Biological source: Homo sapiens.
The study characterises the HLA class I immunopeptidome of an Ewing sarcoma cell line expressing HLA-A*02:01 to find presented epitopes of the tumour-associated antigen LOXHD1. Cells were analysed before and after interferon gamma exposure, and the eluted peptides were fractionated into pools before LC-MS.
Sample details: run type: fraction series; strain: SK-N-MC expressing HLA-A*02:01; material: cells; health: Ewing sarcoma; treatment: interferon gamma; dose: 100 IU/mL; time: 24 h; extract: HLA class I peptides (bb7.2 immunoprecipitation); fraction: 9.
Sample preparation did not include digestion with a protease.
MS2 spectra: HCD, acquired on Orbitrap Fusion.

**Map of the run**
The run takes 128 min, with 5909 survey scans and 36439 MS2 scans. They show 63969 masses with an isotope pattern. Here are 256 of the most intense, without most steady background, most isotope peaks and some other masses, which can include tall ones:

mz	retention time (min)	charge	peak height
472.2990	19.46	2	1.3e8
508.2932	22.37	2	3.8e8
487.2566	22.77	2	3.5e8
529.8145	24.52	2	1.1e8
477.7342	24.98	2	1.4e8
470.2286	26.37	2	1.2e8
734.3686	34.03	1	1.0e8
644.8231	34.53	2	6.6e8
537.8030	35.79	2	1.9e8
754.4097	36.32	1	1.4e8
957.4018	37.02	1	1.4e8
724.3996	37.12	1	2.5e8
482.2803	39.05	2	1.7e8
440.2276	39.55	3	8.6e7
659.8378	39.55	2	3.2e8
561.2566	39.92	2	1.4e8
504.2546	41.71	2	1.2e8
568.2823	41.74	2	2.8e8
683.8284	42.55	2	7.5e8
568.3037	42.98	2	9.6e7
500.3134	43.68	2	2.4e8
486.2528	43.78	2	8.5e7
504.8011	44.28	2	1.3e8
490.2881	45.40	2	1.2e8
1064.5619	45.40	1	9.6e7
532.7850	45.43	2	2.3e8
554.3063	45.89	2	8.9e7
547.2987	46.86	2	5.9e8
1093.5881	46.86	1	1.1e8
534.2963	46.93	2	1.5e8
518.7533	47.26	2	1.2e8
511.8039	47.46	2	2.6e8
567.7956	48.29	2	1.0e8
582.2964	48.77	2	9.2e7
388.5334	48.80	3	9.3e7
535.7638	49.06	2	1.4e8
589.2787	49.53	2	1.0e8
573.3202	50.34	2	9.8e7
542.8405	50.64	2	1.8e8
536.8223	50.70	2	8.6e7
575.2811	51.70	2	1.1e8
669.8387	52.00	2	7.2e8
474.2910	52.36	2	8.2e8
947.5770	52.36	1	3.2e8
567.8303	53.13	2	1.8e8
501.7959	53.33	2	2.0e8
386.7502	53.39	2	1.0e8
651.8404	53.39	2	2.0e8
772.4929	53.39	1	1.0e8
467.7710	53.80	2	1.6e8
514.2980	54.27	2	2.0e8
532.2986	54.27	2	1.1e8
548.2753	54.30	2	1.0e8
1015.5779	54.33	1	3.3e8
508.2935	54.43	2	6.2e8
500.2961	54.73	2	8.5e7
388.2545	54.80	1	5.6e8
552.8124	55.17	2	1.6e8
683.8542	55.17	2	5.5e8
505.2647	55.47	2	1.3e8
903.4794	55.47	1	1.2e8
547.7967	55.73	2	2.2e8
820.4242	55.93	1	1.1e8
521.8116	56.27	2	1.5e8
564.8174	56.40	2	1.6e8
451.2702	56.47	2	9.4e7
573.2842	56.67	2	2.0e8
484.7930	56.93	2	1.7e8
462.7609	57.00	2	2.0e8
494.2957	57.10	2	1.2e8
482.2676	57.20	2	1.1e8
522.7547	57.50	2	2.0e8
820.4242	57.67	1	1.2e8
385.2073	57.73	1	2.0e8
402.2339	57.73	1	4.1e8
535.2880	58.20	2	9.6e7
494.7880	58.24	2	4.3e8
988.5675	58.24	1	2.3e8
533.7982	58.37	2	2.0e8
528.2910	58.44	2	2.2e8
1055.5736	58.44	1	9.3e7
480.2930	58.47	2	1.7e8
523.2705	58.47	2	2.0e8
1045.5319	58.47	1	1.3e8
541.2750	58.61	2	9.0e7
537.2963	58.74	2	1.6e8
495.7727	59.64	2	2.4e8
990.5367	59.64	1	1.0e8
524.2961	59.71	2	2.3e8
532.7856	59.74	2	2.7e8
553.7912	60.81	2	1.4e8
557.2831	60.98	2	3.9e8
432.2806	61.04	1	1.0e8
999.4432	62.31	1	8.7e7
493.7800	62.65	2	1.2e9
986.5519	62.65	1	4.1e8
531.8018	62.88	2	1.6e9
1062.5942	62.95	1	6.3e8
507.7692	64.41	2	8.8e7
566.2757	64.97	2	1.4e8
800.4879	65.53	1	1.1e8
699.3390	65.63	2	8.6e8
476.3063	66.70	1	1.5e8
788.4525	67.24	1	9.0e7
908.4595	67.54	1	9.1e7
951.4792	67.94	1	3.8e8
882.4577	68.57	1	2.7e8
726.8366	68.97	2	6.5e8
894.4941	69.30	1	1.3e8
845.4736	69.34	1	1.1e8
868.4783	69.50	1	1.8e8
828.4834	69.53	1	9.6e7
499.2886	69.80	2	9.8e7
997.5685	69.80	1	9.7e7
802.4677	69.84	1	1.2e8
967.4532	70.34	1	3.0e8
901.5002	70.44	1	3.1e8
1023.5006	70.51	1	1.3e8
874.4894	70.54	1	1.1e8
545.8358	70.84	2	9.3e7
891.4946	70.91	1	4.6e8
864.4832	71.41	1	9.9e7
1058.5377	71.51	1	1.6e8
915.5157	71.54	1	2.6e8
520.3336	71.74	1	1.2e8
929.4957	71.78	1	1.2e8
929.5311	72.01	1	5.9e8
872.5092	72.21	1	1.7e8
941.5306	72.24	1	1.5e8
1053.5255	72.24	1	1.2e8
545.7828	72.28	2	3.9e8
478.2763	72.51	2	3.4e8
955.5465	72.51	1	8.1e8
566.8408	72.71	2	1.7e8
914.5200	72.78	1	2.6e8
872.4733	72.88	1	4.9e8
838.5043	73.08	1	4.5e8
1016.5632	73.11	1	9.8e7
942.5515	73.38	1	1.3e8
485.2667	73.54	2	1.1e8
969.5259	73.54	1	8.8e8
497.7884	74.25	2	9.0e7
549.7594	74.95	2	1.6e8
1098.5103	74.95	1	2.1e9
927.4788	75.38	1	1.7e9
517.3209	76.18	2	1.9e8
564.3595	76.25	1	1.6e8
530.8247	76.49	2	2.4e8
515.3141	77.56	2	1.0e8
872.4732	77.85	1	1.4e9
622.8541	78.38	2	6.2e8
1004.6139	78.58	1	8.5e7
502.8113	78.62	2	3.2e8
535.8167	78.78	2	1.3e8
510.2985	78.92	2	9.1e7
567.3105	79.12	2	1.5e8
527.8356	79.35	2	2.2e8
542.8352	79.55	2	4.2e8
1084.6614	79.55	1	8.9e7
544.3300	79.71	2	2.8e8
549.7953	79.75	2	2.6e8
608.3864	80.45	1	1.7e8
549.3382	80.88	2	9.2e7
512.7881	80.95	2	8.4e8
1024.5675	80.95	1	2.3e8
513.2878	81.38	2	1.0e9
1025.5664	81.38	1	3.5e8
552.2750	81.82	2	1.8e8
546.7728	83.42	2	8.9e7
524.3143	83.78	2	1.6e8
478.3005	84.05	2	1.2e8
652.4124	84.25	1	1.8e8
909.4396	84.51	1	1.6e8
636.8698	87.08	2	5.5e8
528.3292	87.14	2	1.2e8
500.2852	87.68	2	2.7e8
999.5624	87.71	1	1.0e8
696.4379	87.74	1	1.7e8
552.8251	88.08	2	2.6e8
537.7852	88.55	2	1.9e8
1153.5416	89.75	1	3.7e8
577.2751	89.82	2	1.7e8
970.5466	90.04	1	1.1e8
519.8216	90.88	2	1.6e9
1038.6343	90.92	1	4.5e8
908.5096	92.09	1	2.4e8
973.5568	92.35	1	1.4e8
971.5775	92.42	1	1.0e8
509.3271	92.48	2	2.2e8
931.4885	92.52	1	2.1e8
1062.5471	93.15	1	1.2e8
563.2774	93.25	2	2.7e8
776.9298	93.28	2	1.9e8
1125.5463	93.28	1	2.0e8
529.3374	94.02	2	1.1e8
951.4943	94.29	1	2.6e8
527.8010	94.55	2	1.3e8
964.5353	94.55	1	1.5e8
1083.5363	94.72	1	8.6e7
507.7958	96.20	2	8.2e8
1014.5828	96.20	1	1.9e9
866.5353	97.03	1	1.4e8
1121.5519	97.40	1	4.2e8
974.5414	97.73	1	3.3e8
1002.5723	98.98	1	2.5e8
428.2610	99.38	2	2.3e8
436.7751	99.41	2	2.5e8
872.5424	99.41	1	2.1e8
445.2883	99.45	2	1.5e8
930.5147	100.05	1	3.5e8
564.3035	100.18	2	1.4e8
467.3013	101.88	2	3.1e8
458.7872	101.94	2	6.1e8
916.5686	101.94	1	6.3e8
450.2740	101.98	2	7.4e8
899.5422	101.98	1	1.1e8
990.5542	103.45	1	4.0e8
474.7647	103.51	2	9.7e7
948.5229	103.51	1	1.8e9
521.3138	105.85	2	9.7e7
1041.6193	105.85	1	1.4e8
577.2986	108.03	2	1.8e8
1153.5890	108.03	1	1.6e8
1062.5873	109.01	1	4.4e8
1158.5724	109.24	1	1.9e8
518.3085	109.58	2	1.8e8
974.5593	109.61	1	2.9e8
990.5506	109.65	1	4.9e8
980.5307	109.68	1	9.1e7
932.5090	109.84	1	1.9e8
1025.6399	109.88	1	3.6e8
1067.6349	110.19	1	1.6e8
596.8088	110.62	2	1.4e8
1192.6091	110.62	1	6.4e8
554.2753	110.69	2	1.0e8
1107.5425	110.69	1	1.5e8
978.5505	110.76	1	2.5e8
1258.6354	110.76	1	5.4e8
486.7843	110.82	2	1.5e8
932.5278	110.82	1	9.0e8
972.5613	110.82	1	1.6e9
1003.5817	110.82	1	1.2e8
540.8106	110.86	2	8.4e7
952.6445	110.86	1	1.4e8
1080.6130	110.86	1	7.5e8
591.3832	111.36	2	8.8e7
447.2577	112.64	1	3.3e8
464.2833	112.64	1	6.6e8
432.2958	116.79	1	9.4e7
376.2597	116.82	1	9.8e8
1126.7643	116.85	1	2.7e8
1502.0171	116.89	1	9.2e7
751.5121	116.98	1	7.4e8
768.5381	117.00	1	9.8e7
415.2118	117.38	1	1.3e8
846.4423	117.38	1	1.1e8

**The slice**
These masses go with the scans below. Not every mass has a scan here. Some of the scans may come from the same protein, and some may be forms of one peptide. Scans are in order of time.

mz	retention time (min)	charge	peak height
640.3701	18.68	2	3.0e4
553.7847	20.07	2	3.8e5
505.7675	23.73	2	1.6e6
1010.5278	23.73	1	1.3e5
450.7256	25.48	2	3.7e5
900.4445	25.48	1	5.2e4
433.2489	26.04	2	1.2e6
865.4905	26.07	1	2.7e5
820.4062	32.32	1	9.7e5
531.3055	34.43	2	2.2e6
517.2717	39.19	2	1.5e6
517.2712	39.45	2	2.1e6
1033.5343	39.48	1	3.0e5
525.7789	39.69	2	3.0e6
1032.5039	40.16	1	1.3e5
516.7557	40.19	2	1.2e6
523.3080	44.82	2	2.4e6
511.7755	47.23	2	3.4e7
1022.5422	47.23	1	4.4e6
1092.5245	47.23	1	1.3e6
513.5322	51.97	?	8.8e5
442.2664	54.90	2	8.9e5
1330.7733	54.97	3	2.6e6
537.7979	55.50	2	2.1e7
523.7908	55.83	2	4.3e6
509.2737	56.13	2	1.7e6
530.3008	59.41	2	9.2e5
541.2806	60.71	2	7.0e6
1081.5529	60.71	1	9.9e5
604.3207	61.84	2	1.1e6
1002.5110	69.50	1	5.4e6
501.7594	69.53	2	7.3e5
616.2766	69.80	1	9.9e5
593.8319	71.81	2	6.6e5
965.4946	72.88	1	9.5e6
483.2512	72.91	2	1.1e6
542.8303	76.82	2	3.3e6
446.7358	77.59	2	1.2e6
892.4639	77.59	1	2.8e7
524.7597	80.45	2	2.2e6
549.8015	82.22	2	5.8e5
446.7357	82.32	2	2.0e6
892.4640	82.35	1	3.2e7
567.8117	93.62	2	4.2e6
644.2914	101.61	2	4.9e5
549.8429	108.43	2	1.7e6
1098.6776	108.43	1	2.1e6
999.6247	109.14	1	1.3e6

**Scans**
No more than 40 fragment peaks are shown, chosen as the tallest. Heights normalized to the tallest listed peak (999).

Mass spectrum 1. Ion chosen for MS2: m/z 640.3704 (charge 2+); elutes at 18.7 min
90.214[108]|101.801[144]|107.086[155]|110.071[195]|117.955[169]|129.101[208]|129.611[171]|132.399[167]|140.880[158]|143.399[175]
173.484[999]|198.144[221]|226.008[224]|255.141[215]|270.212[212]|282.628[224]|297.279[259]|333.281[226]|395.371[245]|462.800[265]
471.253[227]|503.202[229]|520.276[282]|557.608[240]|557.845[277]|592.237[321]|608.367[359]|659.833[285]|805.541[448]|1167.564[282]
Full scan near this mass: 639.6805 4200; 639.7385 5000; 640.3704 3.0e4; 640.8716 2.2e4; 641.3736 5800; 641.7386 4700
Best hit: unassigned

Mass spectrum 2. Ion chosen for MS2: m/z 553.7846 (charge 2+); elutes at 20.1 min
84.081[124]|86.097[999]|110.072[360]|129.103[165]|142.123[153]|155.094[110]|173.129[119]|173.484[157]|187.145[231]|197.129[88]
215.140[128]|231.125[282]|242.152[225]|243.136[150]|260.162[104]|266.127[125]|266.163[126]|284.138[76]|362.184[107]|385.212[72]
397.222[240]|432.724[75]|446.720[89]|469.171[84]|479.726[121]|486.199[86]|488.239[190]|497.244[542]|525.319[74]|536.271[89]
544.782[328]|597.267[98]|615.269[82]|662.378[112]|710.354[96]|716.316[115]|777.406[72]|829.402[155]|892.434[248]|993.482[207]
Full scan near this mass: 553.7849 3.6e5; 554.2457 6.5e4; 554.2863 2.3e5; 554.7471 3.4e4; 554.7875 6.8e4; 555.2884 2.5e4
Best hit: ITDDHKHQI
Estimated confidence: confident
Competing matches: none
Source protein: Interferon-induced protein with tetratricopeptide repeats 5 (IFIT5, Q13325)
Fragment matches:
86.097  immonium L/I
497.244  y8^2
110.072  immonium H
544.782  p-H2O^2
892.434  y7
397.222  y3
187.145  a2
242.152  y2-H2O
993.482  y8
488.239  b8^2
829.402  b7-H2O
243.136  y2-NH3
215.140  b2
266.163  HK internal
266.127  HQ internal
84.081  immonium K-NH3
479.726  b8-NH3^2
662.378  y5
260.162  y2
710.354  b6
446.720  y7^2
197.129  b2-H2O
469.171  TDDH internal
525.319  y4
777.406  y6

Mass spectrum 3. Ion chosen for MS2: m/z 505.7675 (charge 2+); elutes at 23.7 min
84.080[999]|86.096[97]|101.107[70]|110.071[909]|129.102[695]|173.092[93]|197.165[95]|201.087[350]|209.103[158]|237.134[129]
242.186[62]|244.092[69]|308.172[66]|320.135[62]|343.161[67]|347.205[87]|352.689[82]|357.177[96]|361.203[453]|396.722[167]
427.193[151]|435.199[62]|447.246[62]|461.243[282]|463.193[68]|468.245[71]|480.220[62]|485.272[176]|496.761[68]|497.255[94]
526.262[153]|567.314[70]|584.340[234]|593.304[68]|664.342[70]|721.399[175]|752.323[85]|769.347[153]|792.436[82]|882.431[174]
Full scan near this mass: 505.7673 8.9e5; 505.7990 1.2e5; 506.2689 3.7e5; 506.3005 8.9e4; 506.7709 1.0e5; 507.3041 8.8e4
Best hit: KLQDVHAEA
Estimated confidence: confident
Competing matches: none
Source protein: Interferon-induced protein with tetratricopeptide repeats 5 (IFIT5, Q13325)
Fragment matches:
84.080  immonium K-NH3
110.071  immonium H
361.203  b6^2
201.087  y2-H2O
461.243  b8^2
584.340  b5
485.272  b4
721.399  b6
882.431  y8
396.722  b7^2
209.103  HA internal
526.262  y5
769.347  y7
427.193  y4
237.134  VH internal
86.096  immonium L/I
357.177  LQD internal
497.255  p-NH3^2
752.323  y7-NH3
352.689  b6-NH3^2
792.436  b7
468.245  b4-NH3
101.107  a1
567.314  b5-NH3
244.092  QD internal
496.761  p-H2O^2
343.161  QDV internal
308.172  VHA internal
242.186  b2
480.220  QDVH internal

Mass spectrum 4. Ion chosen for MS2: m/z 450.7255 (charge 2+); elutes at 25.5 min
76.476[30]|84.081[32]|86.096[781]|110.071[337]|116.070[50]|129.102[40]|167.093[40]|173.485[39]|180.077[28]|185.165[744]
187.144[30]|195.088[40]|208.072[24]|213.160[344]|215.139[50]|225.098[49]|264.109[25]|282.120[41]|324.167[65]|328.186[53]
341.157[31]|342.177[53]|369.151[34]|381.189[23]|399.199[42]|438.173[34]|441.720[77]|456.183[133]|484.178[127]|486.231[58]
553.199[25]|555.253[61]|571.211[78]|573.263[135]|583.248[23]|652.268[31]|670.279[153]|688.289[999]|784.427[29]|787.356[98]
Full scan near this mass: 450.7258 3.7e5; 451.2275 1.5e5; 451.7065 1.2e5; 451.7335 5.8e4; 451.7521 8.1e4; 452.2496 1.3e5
Best hit: LVDSSGHSV
Estimated confidence: confident
Competing matches: none
Source protein: Protein NPAT (NPAT, Q14207)
Fragment matches:
688.289  y7
86.096  immonium L/I
185.165  a2
213.160  b2
110.071  immonium H
670.279  y7-H2O
573.263  y6
787.356  y8
441.720  p-H2O^2
324.167  y3-H2O
555.253  y6-H2O
486.231  y5
328.186  b3
342.177  y3
225.098  HS internal
399.199  y4
282.120  SGH internal
195.088  GH internal
167.093  GH-CO internal
369.151  SSGH internal
264.109  SGH-H2O internal
381.189  y4-H2O

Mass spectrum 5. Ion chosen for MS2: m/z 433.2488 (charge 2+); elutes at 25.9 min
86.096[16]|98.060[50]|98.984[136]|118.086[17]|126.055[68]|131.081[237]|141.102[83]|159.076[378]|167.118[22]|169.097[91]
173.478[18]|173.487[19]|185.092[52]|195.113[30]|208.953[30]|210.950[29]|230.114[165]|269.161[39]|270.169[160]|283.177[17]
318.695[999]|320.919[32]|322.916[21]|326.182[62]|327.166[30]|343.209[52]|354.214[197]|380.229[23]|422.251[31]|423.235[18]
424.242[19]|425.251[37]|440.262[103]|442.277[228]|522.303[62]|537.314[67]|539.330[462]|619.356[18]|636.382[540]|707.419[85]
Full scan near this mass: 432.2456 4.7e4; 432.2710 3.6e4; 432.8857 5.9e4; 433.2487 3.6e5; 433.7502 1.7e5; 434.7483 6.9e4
Best hit: SAAPPPARV
Estimated confidence: probable
Competing matches: none
Source protein: Protein FAM117B (FAM117B, Q6P1L5)
Fragment matches:
318.695  y6^2
636.382  y6
539.330  y5
159.076  b2
131.081  a2
442.277  y4
354.214  y7^2
230.114  b3
270.169  y5^2
169.097  AP internal
707.419  y7
141.102  AP-CO internal
522.303  y5-NH3
425.251  y4-NH3
422.251  PPAR internal
195.113  PP internal
327.166  b4
167.118  PP-CO internal
424.242  p-H2O^2
619.356  y6-NH3
118.086  y1

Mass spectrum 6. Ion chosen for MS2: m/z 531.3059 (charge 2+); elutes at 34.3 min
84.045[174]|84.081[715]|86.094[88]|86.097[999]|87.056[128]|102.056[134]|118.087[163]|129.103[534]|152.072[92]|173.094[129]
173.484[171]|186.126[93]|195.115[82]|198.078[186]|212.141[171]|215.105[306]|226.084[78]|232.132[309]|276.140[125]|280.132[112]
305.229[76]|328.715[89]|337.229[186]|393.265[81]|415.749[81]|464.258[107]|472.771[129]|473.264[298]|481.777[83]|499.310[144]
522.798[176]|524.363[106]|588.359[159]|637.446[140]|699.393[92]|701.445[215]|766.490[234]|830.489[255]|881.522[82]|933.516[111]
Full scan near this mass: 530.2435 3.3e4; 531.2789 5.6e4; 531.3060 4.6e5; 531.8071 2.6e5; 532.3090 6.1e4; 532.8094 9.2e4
Best hit: KM(+15.99)KALIENV
Estimated confidence: confident
Competing matches: none
Source protein: Mitochondrial fission regulator 1 (MTFR1, Q15390)
Fragment matches:
86.097  immonium L/I
84.081  immonium K-NH3
232.132  y2
215.105  y2-NH3
830.489  b7
766.490  b7-CH4SO
701.445  b6
522.798  p-NH3^2
84.045  immonium E-H2O
212.141  b2-CH4SO
118.087  y1
588.359  b5
499.310  p-CH4SO^2
637.446  b6-CH4SO
102.056  immonium E
472.771  b8^2
87.056  immonium N
276.140  b2
933.516  y8
464.258  b8-NH3^2
524.363  b5-CH4SO
415.749  b7^2

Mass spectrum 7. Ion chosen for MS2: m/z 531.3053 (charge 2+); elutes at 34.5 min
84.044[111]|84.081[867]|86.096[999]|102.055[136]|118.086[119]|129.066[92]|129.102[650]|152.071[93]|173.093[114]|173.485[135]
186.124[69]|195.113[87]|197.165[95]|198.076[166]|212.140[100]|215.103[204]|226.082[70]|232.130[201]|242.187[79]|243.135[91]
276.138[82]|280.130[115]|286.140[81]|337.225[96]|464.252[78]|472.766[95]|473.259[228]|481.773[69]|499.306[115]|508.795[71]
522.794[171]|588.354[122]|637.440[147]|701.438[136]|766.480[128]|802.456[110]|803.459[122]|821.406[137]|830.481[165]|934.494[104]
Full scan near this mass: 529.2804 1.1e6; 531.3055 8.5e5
The same precursor as scan 6 and at about the same time. The peaks in common include scan 6's b2, b5, b6, b7, b8^2, y1 and y2.
Best hit: KM(+15.99)KALIENV
Estimated confidence: confident
Competing matches: none
Source protein: Mitochondrial fission regulator 1 (MTFR1, Q15390)
Fragment matches:
86.096  immonium L/I
84.081  immonium K-NH3
215.103  y2-NH3
232.130  y2
522.794  p-NH3^2
830.481  b7
637.440  b6-CH4SO
701.438  b6
102.055  immonium E
766.480  b7-CH4SO
588.354  b5
118.086  y1
499.306  p-CH4SO^2
84.044  immonium E-H2O
212.140  b2-CH4SO
472.766  b8^2
276.138  b2
464.252  b8-NH3^2

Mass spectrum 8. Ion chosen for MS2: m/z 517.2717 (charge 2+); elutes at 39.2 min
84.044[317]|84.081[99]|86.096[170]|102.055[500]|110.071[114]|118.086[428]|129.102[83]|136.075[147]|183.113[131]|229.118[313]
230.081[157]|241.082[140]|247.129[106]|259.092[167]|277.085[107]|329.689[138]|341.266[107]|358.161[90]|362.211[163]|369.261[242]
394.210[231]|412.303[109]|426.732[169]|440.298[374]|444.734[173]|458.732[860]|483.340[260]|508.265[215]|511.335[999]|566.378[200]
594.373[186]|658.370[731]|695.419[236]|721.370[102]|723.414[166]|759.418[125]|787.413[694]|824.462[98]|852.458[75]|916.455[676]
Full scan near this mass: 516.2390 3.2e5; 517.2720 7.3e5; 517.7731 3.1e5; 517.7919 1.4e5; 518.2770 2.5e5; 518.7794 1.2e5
Best hit: RLVAAM(+15.99)EEV
Estimated confidence: confident
Competing matches: none
Source protein: Deubiquitinating protein VCPIP1 (VCPIP1, Q96JH7)
Fragment matches:
511.335  b5
458.732  b8^2
658.370  b6
787.413  b7
916.455  b8
102.055  immonium E
118.086  y1
440.298  b4
84.044  immonium E-H2O
229.118  y2-H2O
483.340  a5
369.261  b3
394.210  b7^2
508.265  p-H2O^2
594.373  b6-CH4SO
86.096  immonium L/I
259.092  EE internal
723.414  b7-CH4SO
241.082  EE-H2O internal
329.689  b6^2
759.418  a7
412.303  a4
341.266  a3
277.085  M(+15.99)E internal
247.129  y2
358.161  y3-H2O
852.458  b8-CH4SO

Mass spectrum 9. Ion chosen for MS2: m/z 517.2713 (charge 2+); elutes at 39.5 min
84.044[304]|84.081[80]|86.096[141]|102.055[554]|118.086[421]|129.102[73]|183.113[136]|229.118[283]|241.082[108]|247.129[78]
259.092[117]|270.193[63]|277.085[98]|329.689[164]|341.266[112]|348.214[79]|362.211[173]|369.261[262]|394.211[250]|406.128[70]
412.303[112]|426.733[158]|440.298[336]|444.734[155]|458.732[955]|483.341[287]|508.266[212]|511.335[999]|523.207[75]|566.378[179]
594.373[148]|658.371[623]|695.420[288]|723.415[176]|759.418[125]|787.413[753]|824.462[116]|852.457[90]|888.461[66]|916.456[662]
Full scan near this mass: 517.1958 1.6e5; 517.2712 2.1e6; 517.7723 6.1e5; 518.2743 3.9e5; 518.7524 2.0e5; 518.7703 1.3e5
The same precursor as scan 8 and at about the same time. Recurring here: scan 8's b6, b6^2, b7, b7^2, b8, b8^2, y1 and y2.
Best hit: RLVAAM(+15.99)EEV
Estimated confidence: confident
Competing matches: none
Source protein: Deubiquitinating protein VCPIP1 (VCPIP1, Q96JH7)
Fragment matches:
511.335  b5
458.732  b8^2
787.413  b7
916.456  b8
658.371  b6
102.055  immonium E
118.086  y1
440.298  b4
84.044  immonium E-H2O
483.341  a5
229.118  y2-H2O
369.261  b3
394.211  b7^2
508.266  p-H2O^2
723.415  b7-CH4SO
329.689  b6^2
594.373  b6-CH4SO
86.096  immonium L/I
759.418  a7
259.092  EE internal
341.266  a3
412.303  a4
241.082  EE-H2O internal
277.085  M(+15.99)E internal
852.457  b8-CH4SO
247.129  y2
523.207  y4
406.128  M(+15.99)EE internal
888.461  a8
270.193  b2

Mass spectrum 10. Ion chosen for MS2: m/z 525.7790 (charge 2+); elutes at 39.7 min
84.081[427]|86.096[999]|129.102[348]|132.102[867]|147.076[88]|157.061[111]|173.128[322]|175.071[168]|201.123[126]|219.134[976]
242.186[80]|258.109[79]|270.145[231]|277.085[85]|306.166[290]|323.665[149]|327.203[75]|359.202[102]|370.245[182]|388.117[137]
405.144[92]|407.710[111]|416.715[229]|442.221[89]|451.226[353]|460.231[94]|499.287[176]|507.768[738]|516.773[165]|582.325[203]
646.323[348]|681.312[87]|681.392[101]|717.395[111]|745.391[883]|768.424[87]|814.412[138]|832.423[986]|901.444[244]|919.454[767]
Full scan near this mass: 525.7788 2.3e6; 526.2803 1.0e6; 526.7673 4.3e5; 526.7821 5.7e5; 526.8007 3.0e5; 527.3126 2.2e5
Best hit: KLQEM(+15.99)VSSI
Estimated confidence: confident
Competing matches: none
Source protein: Deubiquitinating protein VCPIP1 (VCPIP1, Q96JH7)
Fragment matches:
86.096  immonium L/I
832.423  b7
219.134  y2
745.391  b6
132.102  y1
919.454  b8
84.081  immonium K-NH3
451.226  b8-H2O^2
646.323  b5
306.166  y3
901.444  b8-H2O
416.715  b7^2
582.325  b5-CH4SO
370.245  b3
499.287  b4
175.071  SS internal
516.773  p-H2O^2
323.665  b5^2
814.412  b7-H2O
201.123  y2-H2O
407.710  b7-H2O^2
157.061  SS-H2O internal
717.395  a6
681.392  b6-CH4SO
460.231  b8^2
405.144  QEM(+15.99) internal
147.076  SS-CO internal
681.312  y6
768.424  b7-CH4SO
277.085  EM(+15.99) internal
242.186  b2
258.109  QE internal

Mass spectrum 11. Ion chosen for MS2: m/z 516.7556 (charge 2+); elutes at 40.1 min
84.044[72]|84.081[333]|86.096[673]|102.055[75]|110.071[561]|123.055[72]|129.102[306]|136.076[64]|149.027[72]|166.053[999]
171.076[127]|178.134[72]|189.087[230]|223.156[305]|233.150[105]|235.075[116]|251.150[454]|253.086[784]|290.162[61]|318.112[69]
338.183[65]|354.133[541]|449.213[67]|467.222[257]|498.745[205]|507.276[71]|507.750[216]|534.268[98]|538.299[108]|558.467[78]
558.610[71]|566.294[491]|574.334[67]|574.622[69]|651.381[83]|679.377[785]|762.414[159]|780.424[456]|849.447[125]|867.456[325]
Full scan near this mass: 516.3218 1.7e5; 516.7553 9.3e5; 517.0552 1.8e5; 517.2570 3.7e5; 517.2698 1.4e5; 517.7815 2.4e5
Best hit: HLSEVITSM(+15.99)
Estimated confidence: confident
Competing matches: none
Source protein: ATP-binding cassette sub-family C member 10 (ABCC10, Q5T3U5)
Fragment matches:
166.053  y1
679.377  b6
253.086  y2
86.096  immonium L/I
110.071  immonium H
354.133  y3
566.294  b5
780.424  b7
251.150  b2
867.456  b8
223.156  a2
467.222  b4
189.087  y2-CH4SO
507.750  p-H2O^2
762.414  b7-H2O
849.447  b8-H2O
235.075  y2-H2O
538.299  a5
651.381  a6
102.055  immonium E
84.044  immonium E-H2O
449.213  b4-H2O
338.183  b3

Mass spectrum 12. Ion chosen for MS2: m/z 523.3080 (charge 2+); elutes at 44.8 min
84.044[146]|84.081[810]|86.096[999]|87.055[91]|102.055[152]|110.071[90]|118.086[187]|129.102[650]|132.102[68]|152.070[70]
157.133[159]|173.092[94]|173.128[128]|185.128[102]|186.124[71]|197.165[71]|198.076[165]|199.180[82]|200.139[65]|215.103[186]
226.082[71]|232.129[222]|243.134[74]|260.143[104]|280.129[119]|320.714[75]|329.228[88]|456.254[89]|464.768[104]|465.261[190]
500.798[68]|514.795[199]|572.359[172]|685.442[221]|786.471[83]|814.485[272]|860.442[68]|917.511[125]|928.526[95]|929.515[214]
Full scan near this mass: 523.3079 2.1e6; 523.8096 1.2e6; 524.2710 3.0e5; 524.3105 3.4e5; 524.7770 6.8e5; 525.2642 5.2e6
Compared with scan 7, the neutral mass is about 15.99 Da lighter. Shared peaks include that scan's y1 and y2. Shifted by that mass, divided by the ion's charge: that scan's b2 to 260.143, b5 to 572.359, b6 to 685.442, b7 to 814.485, b8^2 to 464.768.
Best hit: KMKALIENV
Estimated confidence: confident
Competing matches: none
Source protein: Mitochondrial fission regulator 1 (MTFR1, Q15390)
Fragment matches:
86.096  immonium L/I
84.081  immonium K-NH3
814.485  b7
232.129  y2
685.442  b6
514.795  p-NH3^2
118.086  y1
215.103  y2-NH3
572.359  b5
157.133  AL-CO internal
102.055  immonium E
84.044  immonium E-H2O
917.511  y8
464.768  b8^2
260.143  b2
185.128  AL internal
928.526  b8
87.055  immonium N
786.471  y7
243.134  IE internal
200.139  KA internal

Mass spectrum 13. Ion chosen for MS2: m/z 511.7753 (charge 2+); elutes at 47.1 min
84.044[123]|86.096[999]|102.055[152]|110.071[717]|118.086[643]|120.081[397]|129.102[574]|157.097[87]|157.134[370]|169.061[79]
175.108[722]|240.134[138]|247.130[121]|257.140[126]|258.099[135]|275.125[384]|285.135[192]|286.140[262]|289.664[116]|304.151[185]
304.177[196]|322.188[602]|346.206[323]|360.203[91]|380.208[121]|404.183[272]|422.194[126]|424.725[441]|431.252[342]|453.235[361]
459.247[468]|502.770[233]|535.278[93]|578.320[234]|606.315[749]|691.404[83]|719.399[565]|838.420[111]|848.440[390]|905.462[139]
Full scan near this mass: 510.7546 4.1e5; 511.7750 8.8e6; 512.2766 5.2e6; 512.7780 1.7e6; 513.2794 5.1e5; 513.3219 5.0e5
Best hit: AIHHFIEGV
Estimated confidence: confident
Competing matches: none
Source protein: Interferon-induced protein with tetratricopeptide repeats 2 (IFIT2, P09913)
Fragment matches:
86.096  immonium L/I
606.315  b5
175.108  y2
110.071  immonium H
118.086  y1
322.188  b3
719.399  b6
459.247  b4
424.725  b7^2
120.081  immonium F
848.440  b7
275.125  HH internal
157.134  a2
453.235  b8^2
431.252  a4
286.140  y3-H2O
578.320  a5
502.770  p-H2O^2
304.177  b3-H2O
285.135  HF internal
304.151  y3
102.055  immonium E
905.462  b8
422.194  HHF internal
257.140  HF-CO internal
84.044  immonium E-H2O
247.130  HH-CO internal
838.420  y7
535.278  IHHF internal
360.203  b6^2
157.097  y2-H2O
691.404  a6

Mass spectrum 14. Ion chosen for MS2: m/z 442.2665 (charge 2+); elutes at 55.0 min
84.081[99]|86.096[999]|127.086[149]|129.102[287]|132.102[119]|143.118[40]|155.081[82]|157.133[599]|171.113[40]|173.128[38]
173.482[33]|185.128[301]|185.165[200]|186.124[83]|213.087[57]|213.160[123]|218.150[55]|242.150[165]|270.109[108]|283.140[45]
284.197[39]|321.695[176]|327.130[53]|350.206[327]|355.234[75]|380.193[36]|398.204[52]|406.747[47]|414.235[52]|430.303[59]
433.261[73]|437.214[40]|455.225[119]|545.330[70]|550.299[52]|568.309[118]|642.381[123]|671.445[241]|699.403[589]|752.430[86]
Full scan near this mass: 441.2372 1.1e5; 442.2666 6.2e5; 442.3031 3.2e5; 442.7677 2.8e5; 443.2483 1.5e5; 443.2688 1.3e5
Best hit: ALGPDGKLL
Estimated confidence: confident
Competing matches: none
Source protein: Ketohexokinase (KHK, P50053)
Fragment matches:
86.096  immonium L/I
157.133  a2
699.403  y7
350.206  y7^2
185.128  b2
321.695  y6^2
242.150  b3
127.086  GP-CO internal
642.381  y6
132.102  y1
270.109  GPD internal
84.081  immonium K-NH3
752.430  b8
186.124  GK internal
155.081  GP internal
433.261  p-H2O^2
545.330  y5
430.303  y4
213.087  PD internal
327.130  GPDG internal
414.235  DGKL internal
398.204  PDGK internal
406.747  y8^2
171.113  LG internal
143.118  LG-CO internal

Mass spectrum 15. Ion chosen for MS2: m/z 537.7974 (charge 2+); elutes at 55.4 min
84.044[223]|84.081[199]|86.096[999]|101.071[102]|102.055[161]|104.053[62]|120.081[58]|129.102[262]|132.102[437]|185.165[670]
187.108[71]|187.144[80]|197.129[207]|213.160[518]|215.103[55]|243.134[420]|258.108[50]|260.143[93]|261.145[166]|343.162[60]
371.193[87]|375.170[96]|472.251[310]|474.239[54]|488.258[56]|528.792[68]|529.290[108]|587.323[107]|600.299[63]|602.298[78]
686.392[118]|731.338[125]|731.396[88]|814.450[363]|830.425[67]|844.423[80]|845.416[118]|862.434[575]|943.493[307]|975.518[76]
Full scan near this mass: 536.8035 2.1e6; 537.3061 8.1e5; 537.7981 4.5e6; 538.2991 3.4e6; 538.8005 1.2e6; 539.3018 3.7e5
Best hit: VLMKDVQEI
Estimated confidence: confident
Competing matches: none
Source protein: Protein LLP homolog (LLPH, Q9BRT6)
Fragment matches:
86.096  immonium L/I
185.165  a2
862.434  y7
213.160  b2
132.102  y1
243.134  y2-H2O
814.450  b7
472.251  b8^2
943.493  b8
84.044  immonium E-H2O
84.081  immonium K-NH3
261.145  y2
102.055  immonium E
686.392  b6
845.416  y7-NH3
587.323  b5
101.071  immonium Q
375.170  MKD internal
260.143  MK internal
731.396  y6
371.193  y3-H2O
844.423  y7-H2O
975.518  y8
187.108  DV-CO internal
528.792  p-H2O^2
104.053  immonium M
343.162  DVQ internal
488.258  y8^2
215.103  DV internal
474.239  MKDV internal
258.108  QE internal

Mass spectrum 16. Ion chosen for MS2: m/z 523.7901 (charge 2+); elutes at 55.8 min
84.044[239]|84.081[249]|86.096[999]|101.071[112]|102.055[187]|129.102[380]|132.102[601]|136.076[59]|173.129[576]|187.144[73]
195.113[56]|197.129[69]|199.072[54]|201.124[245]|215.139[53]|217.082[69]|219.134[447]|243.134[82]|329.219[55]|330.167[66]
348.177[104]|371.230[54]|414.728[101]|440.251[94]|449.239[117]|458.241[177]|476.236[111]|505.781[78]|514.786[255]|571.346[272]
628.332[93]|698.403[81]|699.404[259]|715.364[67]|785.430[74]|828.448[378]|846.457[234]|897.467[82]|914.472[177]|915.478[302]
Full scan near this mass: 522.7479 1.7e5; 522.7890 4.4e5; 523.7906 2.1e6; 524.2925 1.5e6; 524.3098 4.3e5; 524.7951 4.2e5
Best hit: SLKEIQESL
Estimated confidence: confident
Competing matches: none
Source protein: Kinetochore protein Nuf2 (NUF2, Q9BZD4)
Fragment matches:
86.096  immonium L/I
132.102  y1
173.129  a2
219.134  y2
828.448  b7
915.478  b8
571.346  b5
699.404  b6
514.786  p-H2O^2
84.081  immonium K-NH3
201.124  b2
84.044  immonium E-H2O
846.457  y7
102.055  immonium E
458.241  b8^2
449.239  b8-H2O^2
101.071  immonium Q
476.236  y4
348.177  y3
414.728  b7^2
440.251  b4-H2O
243.134  EI internal
897.467  b8-H2O
217.082  ES internal
330.167  y3-H2O
329.219  b3
371.230  LKE internal
199.072  ES-H2O internal
215.139  EI-CO internal

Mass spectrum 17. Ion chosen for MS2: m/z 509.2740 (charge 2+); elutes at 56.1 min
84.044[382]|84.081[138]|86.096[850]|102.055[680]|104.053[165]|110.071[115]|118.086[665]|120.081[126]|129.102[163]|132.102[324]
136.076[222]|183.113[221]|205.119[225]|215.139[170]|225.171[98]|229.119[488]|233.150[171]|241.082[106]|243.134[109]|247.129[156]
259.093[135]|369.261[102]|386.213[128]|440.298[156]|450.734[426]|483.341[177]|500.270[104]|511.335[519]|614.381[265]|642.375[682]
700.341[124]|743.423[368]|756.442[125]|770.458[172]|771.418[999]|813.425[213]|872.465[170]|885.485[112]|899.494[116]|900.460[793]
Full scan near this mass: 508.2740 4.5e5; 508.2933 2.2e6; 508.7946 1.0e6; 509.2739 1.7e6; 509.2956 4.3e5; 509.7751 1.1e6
Compared with scan 9, the neutral mass is about 15.99 Da lighter. The peaks in common include scan 9's b3, b4, b5, y1 and y2. Shifted by that mass, divided by the ion's charge: scan 9's b6 to 642.375, b7 to 771.418, b7^2 to 386.213, b8 to 900.460, b8^2 to 450.734.
Best hit: RLVAAMEEV
Estimated confidence: confident
Competing matches: none
Source protein: Deubiquitinating protein VCPIP1 (VCPIP1, Q96JH7)
Fragment matches:
771.418  b7
86.096  immonium L/I
900.460  b8
642.375  b6
102.055  immonium E
118.086  y1
511.335  b5
229.119  y2-H2O
450.734  b8^2
84.044  immonium E-H2O
743.423  a7
614.381  a6
483.341  a5
872.465  a8
104.053  immonium M
247.129  y2
440.298  b4
259.093  EE internal
386.213  b7^2
241.082  EE-H2O internal
500.270  p-H2O^2
369.261  b3

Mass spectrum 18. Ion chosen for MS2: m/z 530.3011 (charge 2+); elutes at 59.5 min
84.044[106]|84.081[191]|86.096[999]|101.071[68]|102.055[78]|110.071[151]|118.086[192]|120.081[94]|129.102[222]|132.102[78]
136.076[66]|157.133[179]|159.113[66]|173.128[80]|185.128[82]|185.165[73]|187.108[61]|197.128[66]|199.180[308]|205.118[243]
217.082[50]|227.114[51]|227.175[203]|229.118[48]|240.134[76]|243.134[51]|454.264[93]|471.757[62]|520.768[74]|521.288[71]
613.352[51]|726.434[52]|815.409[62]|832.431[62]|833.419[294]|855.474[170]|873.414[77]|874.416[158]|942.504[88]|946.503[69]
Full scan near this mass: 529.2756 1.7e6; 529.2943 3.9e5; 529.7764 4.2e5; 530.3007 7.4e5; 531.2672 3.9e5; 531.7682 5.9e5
Best hit: LLEKELESV
Estimated confidence: confident
Competing matches: none
Source protein: Developmentally-regulated GTP-binding protein 2 (DRG2, P55039)
Fragment matches:
86.096  immonium L/I
199.180  a2
833.419  y7
205.118  y2
227.175  b2
118.086  y1
84.081  immonium K-NH3
855.474  b7
84.044  immonium E-H2O
942.504  b8
102.055  immonium E
521.288  p-H2O^2
946.503  y8
471.757  b8^2
815.409  y7-H2O
187.108  y2-H2O
726.434  b6
613.352  b5
243.134  LE internal
217.082  ES internal

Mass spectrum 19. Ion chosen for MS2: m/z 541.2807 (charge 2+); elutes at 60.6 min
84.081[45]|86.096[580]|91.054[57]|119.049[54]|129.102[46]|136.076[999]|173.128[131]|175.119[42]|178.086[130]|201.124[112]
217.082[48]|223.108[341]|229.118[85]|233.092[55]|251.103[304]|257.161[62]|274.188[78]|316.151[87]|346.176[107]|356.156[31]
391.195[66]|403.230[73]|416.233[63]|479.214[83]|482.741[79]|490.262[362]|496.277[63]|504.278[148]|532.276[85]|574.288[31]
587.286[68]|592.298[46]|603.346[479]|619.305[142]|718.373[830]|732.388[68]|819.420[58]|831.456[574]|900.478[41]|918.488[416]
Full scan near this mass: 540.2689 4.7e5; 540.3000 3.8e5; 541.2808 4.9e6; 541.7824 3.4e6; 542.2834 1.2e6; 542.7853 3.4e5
Best hit: YSIDLSERV
Estimated confidence: confident
Competing matches: none
Source protein: Rhomboid domain-containing protein 2 (RHBDD2, Q6NTF9)
Fragment matches:
136.076  immonium Y
718.373  y6
86.096  immonium L/I
831.456  y7
603.346  y5
918.488  y8
490.262  y4
223.108  a2
251.103  b2
173.128  SI-CO internal
201.124  SI internal
346.176  b3-H2O
316.151  SID internal
532.276  p-H2O^2
229.118  ID internal
479.214  b4
482.741  b8^2
274.188  y2
403.230  y3
416.233  y7^2
257.161  y2-NH3
233.092  b2-H2O
217.082  SE internal
592.298  b5
900.478  y8-H2O
574.288  b5-H2O

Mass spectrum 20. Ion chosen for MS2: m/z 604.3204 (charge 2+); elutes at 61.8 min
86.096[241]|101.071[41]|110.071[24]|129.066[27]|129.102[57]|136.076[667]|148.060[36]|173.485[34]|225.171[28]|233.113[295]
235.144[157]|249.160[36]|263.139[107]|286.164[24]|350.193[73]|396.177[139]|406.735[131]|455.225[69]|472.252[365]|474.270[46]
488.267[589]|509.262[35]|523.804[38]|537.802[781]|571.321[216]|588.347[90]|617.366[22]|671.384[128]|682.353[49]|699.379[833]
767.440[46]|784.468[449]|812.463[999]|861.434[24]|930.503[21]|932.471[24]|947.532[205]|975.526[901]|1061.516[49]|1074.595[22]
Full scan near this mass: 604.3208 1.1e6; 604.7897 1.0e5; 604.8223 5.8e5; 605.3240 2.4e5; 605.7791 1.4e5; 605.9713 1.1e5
Best hit: RLSDVQIYVD
Estimated confidence: confident
Competing matches: none
Source protein: Interferon-induced protein with tetratricopeptide repeats 2 (IFIT2, P09913)
Fragment matches:
812.463  b7
975.526  b8
699.379  b6
537.802  b9^2
136.076  immonium Y
488.267  b8^2
784.468  a7
472.252  b4
233.113  y2
86.096  immonium L/I
571.321  b5
947.532  a8
235.144  YV-CO internal
396.177  y3
406.735  b7^2
671.384  a6
263.139  YV internal
350.193  b6^2
455.225  b4-NH3
682.353  b6-NH3
101.071  immonium Q
509.262  y4
286.164  b5^2
1074.595  b9

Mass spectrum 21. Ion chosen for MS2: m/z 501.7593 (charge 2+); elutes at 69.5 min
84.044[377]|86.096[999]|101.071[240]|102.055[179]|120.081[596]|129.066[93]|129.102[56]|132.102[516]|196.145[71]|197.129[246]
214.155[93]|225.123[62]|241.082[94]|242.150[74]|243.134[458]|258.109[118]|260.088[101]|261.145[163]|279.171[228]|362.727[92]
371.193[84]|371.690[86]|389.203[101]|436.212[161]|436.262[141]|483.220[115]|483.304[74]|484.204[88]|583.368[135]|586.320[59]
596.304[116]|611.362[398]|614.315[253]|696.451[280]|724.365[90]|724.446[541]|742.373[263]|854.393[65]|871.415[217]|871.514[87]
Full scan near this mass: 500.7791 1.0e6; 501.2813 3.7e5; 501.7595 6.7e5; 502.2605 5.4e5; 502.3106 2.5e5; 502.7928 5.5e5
Best hit: QLSDGIQEL
Estimated confidence: probable
Competing matches: none
Source protein: Kinetochore protein Nuf2 (NUF2, Q9BZD4)
Fragment matches:
86.096  immonium L/I
132.102  y1
243.134  y2-H2O
84.044  immonium E-H2O
742.373  b7
614.315  b6
101.071  a1
871.415  b8
102.055  immonium E
261.145  y2
258.109  QE internal
596.304  b6-H2O
483.220  b5-H2O
389.203  y3
260.088  SDG internal
214.155  a2
724.365  b7-H2O
484.204  b5-NH3
371.193  y3-H2O
242.150  b2
854.393  b8-NH3
225.123  b2-NH3
586.320  a6

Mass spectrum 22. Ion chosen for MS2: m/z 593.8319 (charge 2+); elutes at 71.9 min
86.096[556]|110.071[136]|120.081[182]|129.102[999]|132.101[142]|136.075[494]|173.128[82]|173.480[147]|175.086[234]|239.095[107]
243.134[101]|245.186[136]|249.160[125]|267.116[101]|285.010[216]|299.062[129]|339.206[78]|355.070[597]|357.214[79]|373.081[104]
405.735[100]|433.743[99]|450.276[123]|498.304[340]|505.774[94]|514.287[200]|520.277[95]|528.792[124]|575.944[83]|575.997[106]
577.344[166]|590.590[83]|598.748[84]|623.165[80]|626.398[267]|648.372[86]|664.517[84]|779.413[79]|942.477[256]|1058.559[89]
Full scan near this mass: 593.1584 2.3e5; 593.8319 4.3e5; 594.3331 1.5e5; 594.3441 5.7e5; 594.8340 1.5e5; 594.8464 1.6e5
Best hit: KLDKYMYLL
Estimated confidence: possible
Competing matches: KLDKYMYIL, possible
These differ only by I and L, which have the same mass.
Source protein: Beta-1,4-galactosyltransferase 5 (B4GALT5, O43286) (or a close relative)
Fragment matches (top candidate):
86.096  immonium L/I
136.075  immonium Y
942.477  b7
132.101  y1
245.186  y2
520.277  LDKY internal
1058.559  y8
648.372  b5
357.214  b3
779.413  b6
339.206  b3-H2O

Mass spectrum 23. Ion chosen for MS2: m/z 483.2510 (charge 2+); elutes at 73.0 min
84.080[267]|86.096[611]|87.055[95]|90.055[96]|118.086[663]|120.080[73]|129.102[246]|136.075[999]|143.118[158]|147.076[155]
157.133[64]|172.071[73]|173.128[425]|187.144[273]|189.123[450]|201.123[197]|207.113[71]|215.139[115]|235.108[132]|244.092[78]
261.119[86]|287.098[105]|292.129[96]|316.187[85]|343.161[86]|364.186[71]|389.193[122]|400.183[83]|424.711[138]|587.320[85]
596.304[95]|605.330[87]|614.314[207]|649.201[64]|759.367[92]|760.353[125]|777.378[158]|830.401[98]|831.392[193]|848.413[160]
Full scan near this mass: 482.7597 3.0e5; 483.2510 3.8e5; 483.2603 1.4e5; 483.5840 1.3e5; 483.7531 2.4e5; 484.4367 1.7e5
Best hit: TLDGNLYAV
Estimated confidence: confident
Competing matches: none
Source protein: Kelch-like protein 17 (KLHL17, Q6TDP4)
Fragment matches:
136.075  immonium Y
118.086  y1
86.096  immonium L/I
189.123  y2
187.144  a2
614.314  b6
831.392  b8-NH3
848.413  b8
777.378  b7
235.108  YA internal
760.353  b7-NH3
215.139  b2
287.098  DGN internal
830.401  b8-H2O
596.304  b6-H2O
87.055  immonium N
759.367  b7-H2O
400.183  LDGN internal
172.071  GN internal
207.113  YA-CO internal

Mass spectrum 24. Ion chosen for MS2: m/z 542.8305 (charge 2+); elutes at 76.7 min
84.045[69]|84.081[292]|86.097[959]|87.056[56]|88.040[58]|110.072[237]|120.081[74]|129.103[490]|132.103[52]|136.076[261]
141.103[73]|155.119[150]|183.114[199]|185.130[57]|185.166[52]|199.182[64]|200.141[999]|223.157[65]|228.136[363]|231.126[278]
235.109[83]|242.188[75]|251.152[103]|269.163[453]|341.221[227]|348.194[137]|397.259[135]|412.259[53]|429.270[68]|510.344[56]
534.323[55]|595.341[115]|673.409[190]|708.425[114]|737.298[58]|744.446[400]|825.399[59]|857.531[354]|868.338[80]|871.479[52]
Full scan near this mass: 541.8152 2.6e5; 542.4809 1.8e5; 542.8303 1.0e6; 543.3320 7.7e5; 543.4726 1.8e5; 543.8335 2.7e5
Best hit: NLLAYLKHL
Estimated confidence: possible
Competing matches: NLLAYIKHL, possible
These differ only by I and L, which have the same mass.
Source protein: Interferon-induced protein with tetratricopeptide repeats 2 (IFIT2, P09913) (or a close relative)
Fragment matches (top candidate):
200.141  a2
86.097  immonium L/I
269.163  y2
744.446  y6
228.136  b2
857.531  y7
84.081  immonium K-NH3
136.076  immonium Y
110.072  immonium H
341.221  b3
673.409  y5
348.194  LAY internal
397.259  y3
251.152  y2-H2O
235.109  AY internal
242.188  LK internal
429.270  y7^2
185.130  LA internal
87.056  a1
510.344  y4
534.323  p-NH3^2
412.259  b4
132.103  y1

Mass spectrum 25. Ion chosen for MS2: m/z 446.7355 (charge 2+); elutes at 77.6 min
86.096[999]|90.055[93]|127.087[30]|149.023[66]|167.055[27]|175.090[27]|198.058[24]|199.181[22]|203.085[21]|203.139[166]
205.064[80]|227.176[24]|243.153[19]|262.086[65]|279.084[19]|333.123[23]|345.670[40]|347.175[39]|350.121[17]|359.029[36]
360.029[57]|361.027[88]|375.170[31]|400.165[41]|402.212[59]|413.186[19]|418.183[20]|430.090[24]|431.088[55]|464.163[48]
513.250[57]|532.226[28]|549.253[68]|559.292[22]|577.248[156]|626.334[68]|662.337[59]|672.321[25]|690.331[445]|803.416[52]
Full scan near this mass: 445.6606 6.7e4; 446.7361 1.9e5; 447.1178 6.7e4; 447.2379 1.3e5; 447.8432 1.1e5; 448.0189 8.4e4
Best hit: AMM(+15.99)GGILLA
Estimated confidence: probable
Competing matches: none
Source protein: Mitochondrial import inner membrane translocase subunit Tim17-B (TIMM17B, O60830)
Fragment matches:
86.096  immonium L/I
690.331  b7
203.139  y2
577.248  b6
90.055  y1
205.064  M(+15.99)G internal
626.334  b7-CH4SO
549.253  a6
262.086  M(+15.99)GG internal
662.337  a7
513.250  b6-CH4SO
803.416  b8
464.163  b5
400.165  b5-CH4SO
375.170  M(+15.99)GGI internal
175.090  a2
672.321  b7-H2O
227.176  IL internal
199.181  IL-CO internal
203.085  b2
279.084  MM(+15.99) internal
350.121  b3

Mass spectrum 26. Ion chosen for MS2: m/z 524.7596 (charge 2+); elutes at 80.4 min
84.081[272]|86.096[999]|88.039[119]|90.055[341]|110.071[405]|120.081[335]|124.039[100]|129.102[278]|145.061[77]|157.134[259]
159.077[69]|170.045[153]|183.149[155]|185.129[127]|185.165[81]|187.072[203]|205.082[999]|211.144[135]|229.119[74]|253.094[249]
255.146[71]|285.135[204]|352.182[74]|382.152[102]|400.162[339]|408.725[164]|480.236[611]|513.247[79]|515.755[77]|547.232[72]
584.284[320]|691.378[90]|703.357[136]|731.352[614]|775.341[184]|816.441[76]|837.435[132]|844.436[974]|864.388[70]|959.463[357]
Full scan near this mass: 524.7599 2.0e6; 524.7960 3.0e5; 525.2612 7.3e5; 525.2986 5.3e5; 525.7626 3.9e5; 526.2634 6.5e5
Best hit: ALFHDFIDA
Estimated confidence: confident
Competing matches: none
Source protein: Deubiquitinating protein VCPIP1 (VCPIP1, Q96JH7)
Fragment matches:
205.082  y2
86.096  immonium L/I
844.436  b7
731.352  b6
480.236  b8^2
110.071  immonium H
959.463  b8
90.055  y1
400.162  FHD internal
120.081  immonium F
584.284  b5
157.134  a2
253.094  HD internal
285.135  FH internal
187.072  y2-H2O
703.357  a6
185.129  b2
88.039  immonium D
513.247  LFHD internal
515.755  p-H2O^2
816.441  a7
229.119  ID internal
547.232  FHDF internal
864.388  y7

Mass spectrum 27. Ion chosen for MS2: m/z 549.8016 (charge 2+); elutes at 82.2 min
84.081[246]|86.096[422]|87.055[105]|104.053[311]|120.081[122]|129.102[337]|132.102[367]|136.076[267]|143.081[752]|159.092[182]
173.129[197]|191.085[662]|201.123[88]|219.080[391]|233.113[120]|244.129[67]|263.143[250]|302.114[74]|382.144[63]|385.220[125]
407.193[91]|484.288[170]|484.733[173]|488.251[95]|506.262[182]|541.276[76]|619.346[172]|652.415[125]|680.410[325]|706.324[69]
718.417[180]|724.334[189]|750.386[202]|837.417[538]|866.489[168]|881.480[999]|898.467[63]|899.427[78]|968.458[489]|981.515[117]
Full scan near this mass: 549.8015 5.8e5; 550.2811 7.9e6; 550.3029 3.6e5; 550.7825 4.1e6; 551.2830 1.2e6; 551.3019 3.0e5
Best hit: RLDVPVWDV
Estimated confidence: confident
Competing matches: none
Source protein: Sulfhydryl oxidase 1 (QSOX1, O00391)
Fragment matches:
86.096  immonium L/I
680.410  b6
159.092  immonium W
484.288  b4
866.489  b7
652.415  a6
385.220  b3
233.113  y2
981.515  b8
Probable co-eluting peptide: SMYDKVLML, charge 2, m/z 550.28; its peaks: y1 132.102, b2 219.080, y2 263.143, b3 382.144, y6 718.417, b6 724.334, b7 837.417, y7 881.480, b8 968.458

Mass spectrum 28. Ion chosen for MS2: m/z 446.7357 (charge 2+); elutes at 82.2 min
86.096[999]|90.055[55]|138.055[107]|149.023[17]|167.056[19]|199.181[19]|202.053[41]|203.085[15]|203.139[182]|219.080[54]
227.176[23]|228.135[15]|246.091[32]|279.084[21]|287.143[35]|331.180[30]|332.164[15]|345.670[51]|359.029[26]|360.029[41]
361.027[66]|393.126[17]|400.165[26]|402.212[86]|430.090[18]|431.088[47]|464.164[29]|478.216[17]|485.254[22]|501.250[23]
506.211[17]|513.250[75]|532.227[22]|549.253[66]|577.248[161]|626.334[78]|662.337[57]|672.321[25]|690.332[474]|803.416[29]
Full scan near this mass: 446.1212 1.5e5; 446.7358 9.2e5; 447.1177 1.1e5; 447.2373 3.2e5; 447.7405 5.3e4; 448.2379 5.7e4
The same precursor as scan 25, but 5 min later. A modification may sit on another residue here, which would move the fragments between the two sites. The peaks in common include scan 25's b5, b6, b7, b8, y1 and y2.
Best hit: AM(+15.99)MGGILLA
Estimated confidence: probable
Competing matches: AMM(+15.99)GGILLA, unlikely
Localization is not certain.
Source protein: Mitochondrial import inner membrane translocase subunit Tim17-B (TIMM17B, O60830)
Fragment matches (top candidate):
86.096  immonium L/I
690.332  b7
203.139  y2
577.248  b6
626.334  b7-CH4SO
513.250  b6-CH4SO
549.253  a6
662.337  a7
90.055  y1
219.080  b2
246.091  MGG internal
803.416  b8
464.164  b5
400.165  b5-CH4SO
672.321  b7-H2O
227.176  IL internal
279.084  M(+15.99)M internal
199.181  IL-CO internal
393.126  M(+15.99)MGG internal
228.135  GGI internal

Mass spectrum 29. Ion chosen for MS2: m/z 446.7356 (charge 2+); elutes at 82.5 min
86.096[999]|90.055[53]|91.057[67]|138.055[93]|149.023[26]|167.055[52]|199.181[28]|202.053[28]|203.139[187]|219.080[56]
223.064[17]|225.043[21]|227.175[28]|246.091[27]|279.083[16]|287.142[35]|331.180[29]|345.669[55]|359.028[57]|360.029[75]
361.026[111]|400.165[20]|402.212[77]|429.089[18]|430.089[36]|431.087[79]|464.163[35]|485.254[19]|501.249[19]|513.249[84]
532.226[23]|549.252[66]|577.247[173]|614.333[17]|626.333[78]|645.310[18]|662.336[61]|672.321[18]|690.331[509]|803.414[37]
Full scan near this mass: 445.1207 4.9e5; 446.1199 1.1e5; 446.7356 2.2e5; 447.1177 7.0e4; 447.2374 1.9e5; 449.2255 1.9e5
The same precursor as scan 25, but 5 min later. A modification may sit on another residue here, which would move the fragments between the two sites. Recurring here: that scan's b5, b6, b7, b8, y1 and y2.
Best hit: AM(+15.99)MGGILLA
Estimated confidence: confident
Competing matches: none
Source protein: Mitochondrial import inner membrane translocase subunit Tim17-B (TIMM17B, O60830)
Fragment matches:
86.096  immonium L/I
690.331  b7
203.139  y2
577.247  b6
513.249  b6-CH4SO
626.333  b7-CH4SO
549.252  a6
662.336  a7
219.080  b2
90.055  y1
803.414  b8
464.163  b5
199.181  IL-CO internal
227.175  IL internal
246.091  MGG internal
400.165  b5-CH4SO
672.321  b7-H2O
279.083  M(+15.99)M internal

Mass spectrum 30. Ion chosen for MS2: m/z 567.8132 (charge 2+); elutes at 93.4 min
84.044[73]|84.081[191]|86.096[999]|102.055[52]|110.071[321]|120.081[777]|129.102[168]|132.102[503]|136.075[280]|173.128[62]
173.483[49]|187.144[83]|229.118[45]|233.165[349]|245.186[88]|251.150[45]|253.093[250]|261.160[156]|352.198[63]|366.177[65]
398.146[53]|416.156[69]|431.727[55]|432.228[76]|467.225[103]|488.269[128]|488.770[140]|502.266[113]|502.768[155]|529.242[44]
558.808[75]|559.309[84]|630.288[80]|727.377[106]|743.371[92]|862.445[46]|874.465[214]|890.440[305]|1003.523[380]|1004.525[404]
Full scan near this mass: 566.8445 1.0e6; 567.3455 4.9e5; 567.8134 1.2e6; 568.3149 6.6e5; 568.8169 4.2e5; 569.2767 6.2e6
Best hit: FLTLHDYLL
Estimated confidence: confident
Competing matches: none
Source protein: RNA helicase aquarius (AQR, O60306)
Fragment matches:
86.096  immonium L/I
120.081  immonium F
132.102  y1
1004.525  b8 iso1
1003.523  b8
233.165  a2
110.071  immonium H
890.440  b7
136.075  immonium Y
253.093  HD internal
874.465  y7
261.160  b2
502.266  b8^2
727.377  b6
467.225  TLHD internal
245.186  y2
559.309  p-H2O^2 iso1
558.808  p-H2O^2
416.156  HDY internal
366.177  LHD internal
352.198  TLH internal
862.445  a7
251.150  LH internal
529.242  LHDY internal

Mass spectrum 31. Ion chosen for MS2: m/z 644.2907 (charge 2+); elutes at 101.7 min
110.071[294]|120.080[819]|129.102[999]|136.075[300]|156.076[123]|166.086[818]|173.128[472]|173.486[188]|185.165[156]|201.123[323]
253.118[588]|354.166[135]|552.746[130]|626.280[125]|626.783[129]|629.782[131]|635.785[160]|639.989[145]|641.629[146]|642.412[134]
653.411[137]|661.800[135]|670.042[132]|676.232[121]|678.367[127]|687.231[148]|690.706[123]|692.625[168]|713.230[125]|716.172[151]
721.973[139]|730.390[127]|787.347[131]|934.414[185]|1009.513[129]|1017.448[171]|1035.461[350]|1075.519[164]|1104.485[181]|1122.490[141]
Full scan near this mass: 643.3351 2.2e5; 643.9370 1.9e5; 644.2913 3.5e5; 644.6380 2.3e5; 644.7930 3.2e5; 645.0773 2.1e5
Best hit: SLLDDQDFTSF
Estimated confidence: confident
Competing matches: none
Source protein: Protein FAM199X (FAM199X, Q6PEV8)
Fragment matches:
120.080  immonium F
166.086  y1
253.118  y2
173.128  a2
1035.461  b9
201.123  b2
934.414  b8
1104.485  b10-H2O
1017.448  b9-H2O
1122.490  b10
354.166  y3
787.347  b7

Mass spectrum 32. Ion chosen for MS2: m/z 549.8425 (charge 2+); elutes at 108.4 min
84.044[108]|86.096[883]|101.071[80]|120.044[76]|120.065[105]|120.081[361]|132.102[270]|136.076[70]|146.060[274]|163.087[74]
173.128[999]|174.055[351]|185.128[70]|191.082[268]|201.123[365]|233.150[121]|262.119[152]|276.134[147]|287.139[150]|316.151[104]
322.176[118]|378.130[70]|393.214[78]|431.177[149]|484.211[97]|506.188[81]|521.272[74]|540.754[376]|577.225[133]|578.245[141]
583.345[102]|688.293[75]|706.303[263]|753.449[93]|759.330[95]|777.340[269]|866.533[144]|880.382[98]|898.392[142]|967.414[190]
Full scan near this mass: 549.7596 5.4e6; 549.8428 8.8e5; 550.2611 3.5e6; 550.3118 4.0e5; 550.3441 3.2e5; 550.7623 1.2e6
Best hit: ALIEGVGILLT
Estimated confidence: confident
Competing matches: none
Source protein: Mitochondrial import inner membrane translocase subunit Tim17-B (TIMM17B, O60830)
Fragment matches:
86.096  immonium L/I
866.533  b9
233.150  y2
84.044  immonium E-H2O
120.065  y1
583.345  b6
753.449  b8
185.128  b2

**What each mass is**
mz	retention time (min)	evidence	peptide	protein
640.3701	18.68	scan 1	unlabelled	-
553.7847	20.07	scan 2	ITDDHKHQI	IFIT5
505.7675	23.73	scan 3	KLQDVHAEA	IFIT5
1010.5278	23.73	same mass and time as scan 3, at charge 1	KLQDVHAEA	IFIT5
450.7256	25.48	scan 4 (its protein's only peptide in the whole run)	LVDSSGHSV	NPAT (rests on one peptide)
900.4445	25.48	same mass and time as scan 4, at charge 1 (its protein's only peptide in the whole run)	LVDSSGHSV	NPAT (rests on one peptide)
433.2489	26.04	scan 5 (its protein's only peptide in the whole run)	SAAPPPARV	FAM117B (rests on one peptide)
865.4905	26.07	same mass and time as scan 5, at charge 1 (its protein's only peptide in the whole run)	SAAPPPARV	FAM117B (rests on one peptide)
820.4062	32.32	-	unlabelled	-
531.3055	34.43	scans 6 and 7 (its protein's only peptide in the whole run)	KM(+15.99)KALIENV	MTFR1 (rests on one peptide)
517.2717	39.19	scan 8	RLVAAM(+15.99)EEV	VCPIP1
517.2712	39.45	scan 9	RLVAAM(+15.99)EEV	VCPIP1
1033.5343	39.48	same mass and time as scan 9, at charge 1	RLVAAM(+15.99)EEV	VCPIP1
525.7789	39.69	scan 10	KLQEM(+15.99)VSSI	VCPIP1
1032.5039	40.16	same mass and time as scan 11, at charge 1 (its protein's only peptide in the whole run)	HLSEVITSM(+15.99)	ABCC10 (rests on one peptide)
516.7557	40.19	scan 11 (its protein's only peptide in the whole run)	HLSEVITSM(+15.99)	ABCC10 (rests on one peptide)
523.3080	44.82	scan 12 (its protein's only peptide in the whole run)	KMKALIENV	MTFR1 (rests on one peptide)
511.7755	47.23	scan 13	AIHHFIEGV	IFIT2
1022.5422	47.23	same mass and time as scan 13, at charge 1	AIHHFIEGV	IFIT2
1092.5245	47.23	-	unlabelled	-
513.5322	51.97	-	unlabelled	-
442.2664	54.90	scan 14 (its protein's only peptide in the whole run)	ALGPDGKLL	KHK (rests on one peptide)
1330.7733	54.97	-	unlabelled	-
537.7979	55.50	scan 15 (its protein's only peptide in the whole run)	VLMKDVQEI	LLPH (rests on one peptide)
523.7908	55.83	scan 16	SLKEIQESL	NUF2
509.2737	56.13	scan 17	RLVAAMEEV	VCPIP1
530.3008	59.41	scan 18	LLEKELESV	DRG2
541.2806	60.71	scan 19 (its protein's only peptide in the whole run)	YSIDLSERV	RHBDD2 (rests on one peptide)
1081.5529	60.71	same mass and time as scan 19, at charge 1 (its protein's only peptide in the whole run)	YSIDLSERV	RHBDD2 (rests on one peptide)
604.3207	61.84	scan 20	RLSDVQIYVD	IFIT2
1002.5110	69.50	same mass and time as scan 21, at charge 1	QLSDGIQEL	NUF2
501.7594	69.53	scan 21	QLSDGIQEL	NUF2
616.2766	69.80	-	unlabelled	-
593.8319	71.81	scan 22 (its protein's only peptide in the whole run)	KLDKYMYLL (I or L uncertain)	B4GALT5 (or a close relative) (rests on one peptide)
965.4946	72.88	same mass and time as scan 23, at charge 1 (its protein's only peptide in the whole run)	TLDGNLYAV	KLHL17 (rests on one peptide)
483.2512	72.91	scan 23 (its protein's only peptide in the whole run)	TLDGNLYAV	KLHL17 (rests on one peptide)
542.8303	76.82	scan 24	NLLAYLKHL (I or L uncertain)	IFIT2 (or a close relative)
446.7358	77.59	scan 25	AMM(+15.99)GGILLA	TIMM17B
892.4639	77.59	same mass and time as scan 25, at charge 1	AMM(+15.99)GGILLA	TIMM17B
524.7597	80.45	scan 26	ALFHDFIDA	VCPIP1
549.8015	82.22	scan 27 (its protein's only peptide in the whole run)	RLDVPVWDV	QSOX1 (rests on one peptide)
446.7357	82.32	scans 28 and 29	AM(+15.99)MGGILLA	TIMM17B
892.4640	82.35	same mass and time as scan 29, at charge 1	AM(+15.99)MGGILLA	TIMM17B
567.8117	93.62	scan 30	FLTLHDYLL	AQR
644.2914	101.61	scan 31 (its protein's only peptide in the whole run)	SLLDDQDFTSF	FAM199X (rests on one peptide)
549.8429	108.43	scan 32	ALIEGVGILLT	TIMM17B
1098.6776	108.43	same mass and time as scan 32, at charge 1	ALIEGVGILLT	TIMM17B
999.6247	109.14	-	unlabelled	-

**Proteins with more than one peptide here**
- Scans 2 and 3: 2 peptides of Interferon-induced protein with tetratricopeptide repeats 5 (IFIT5, Q13325). These scans cover residues 224-232 and 370-378 of its 482 residues.
- Scans 8, 9, 10, 17 and 26: 3 peptides of Deubiquitinating protein VCPIP1 (VCPIP1, Q96JH7). These scans cover residues 255-263, 412-420 and 1108-1116 of its 1222 residues.
- Scans 13, 20 and 24: 3 peptides of Interferon-induced protein with tetratricopeptide repeats 2 (IFIT2, P09913). These scans cover residues 55-63, 109-118 and 391-399 of its 472 residues. 1 of the peptides could also come from a close relative.
- Scans 16 and 21: 2 peptides of Kinetochore protein Nuf2 (NUF2, Q9BZD4). These scans cover residues 182-190 and 232-240 of its 464 residues.
- Scans 25, 28, 29 and 32: 2 peptides of Mitochondrial import inner membrane translocase subunit Tim17-B (TIMM17B, O60830). These scans cover residues 116-134 of its 172 residues.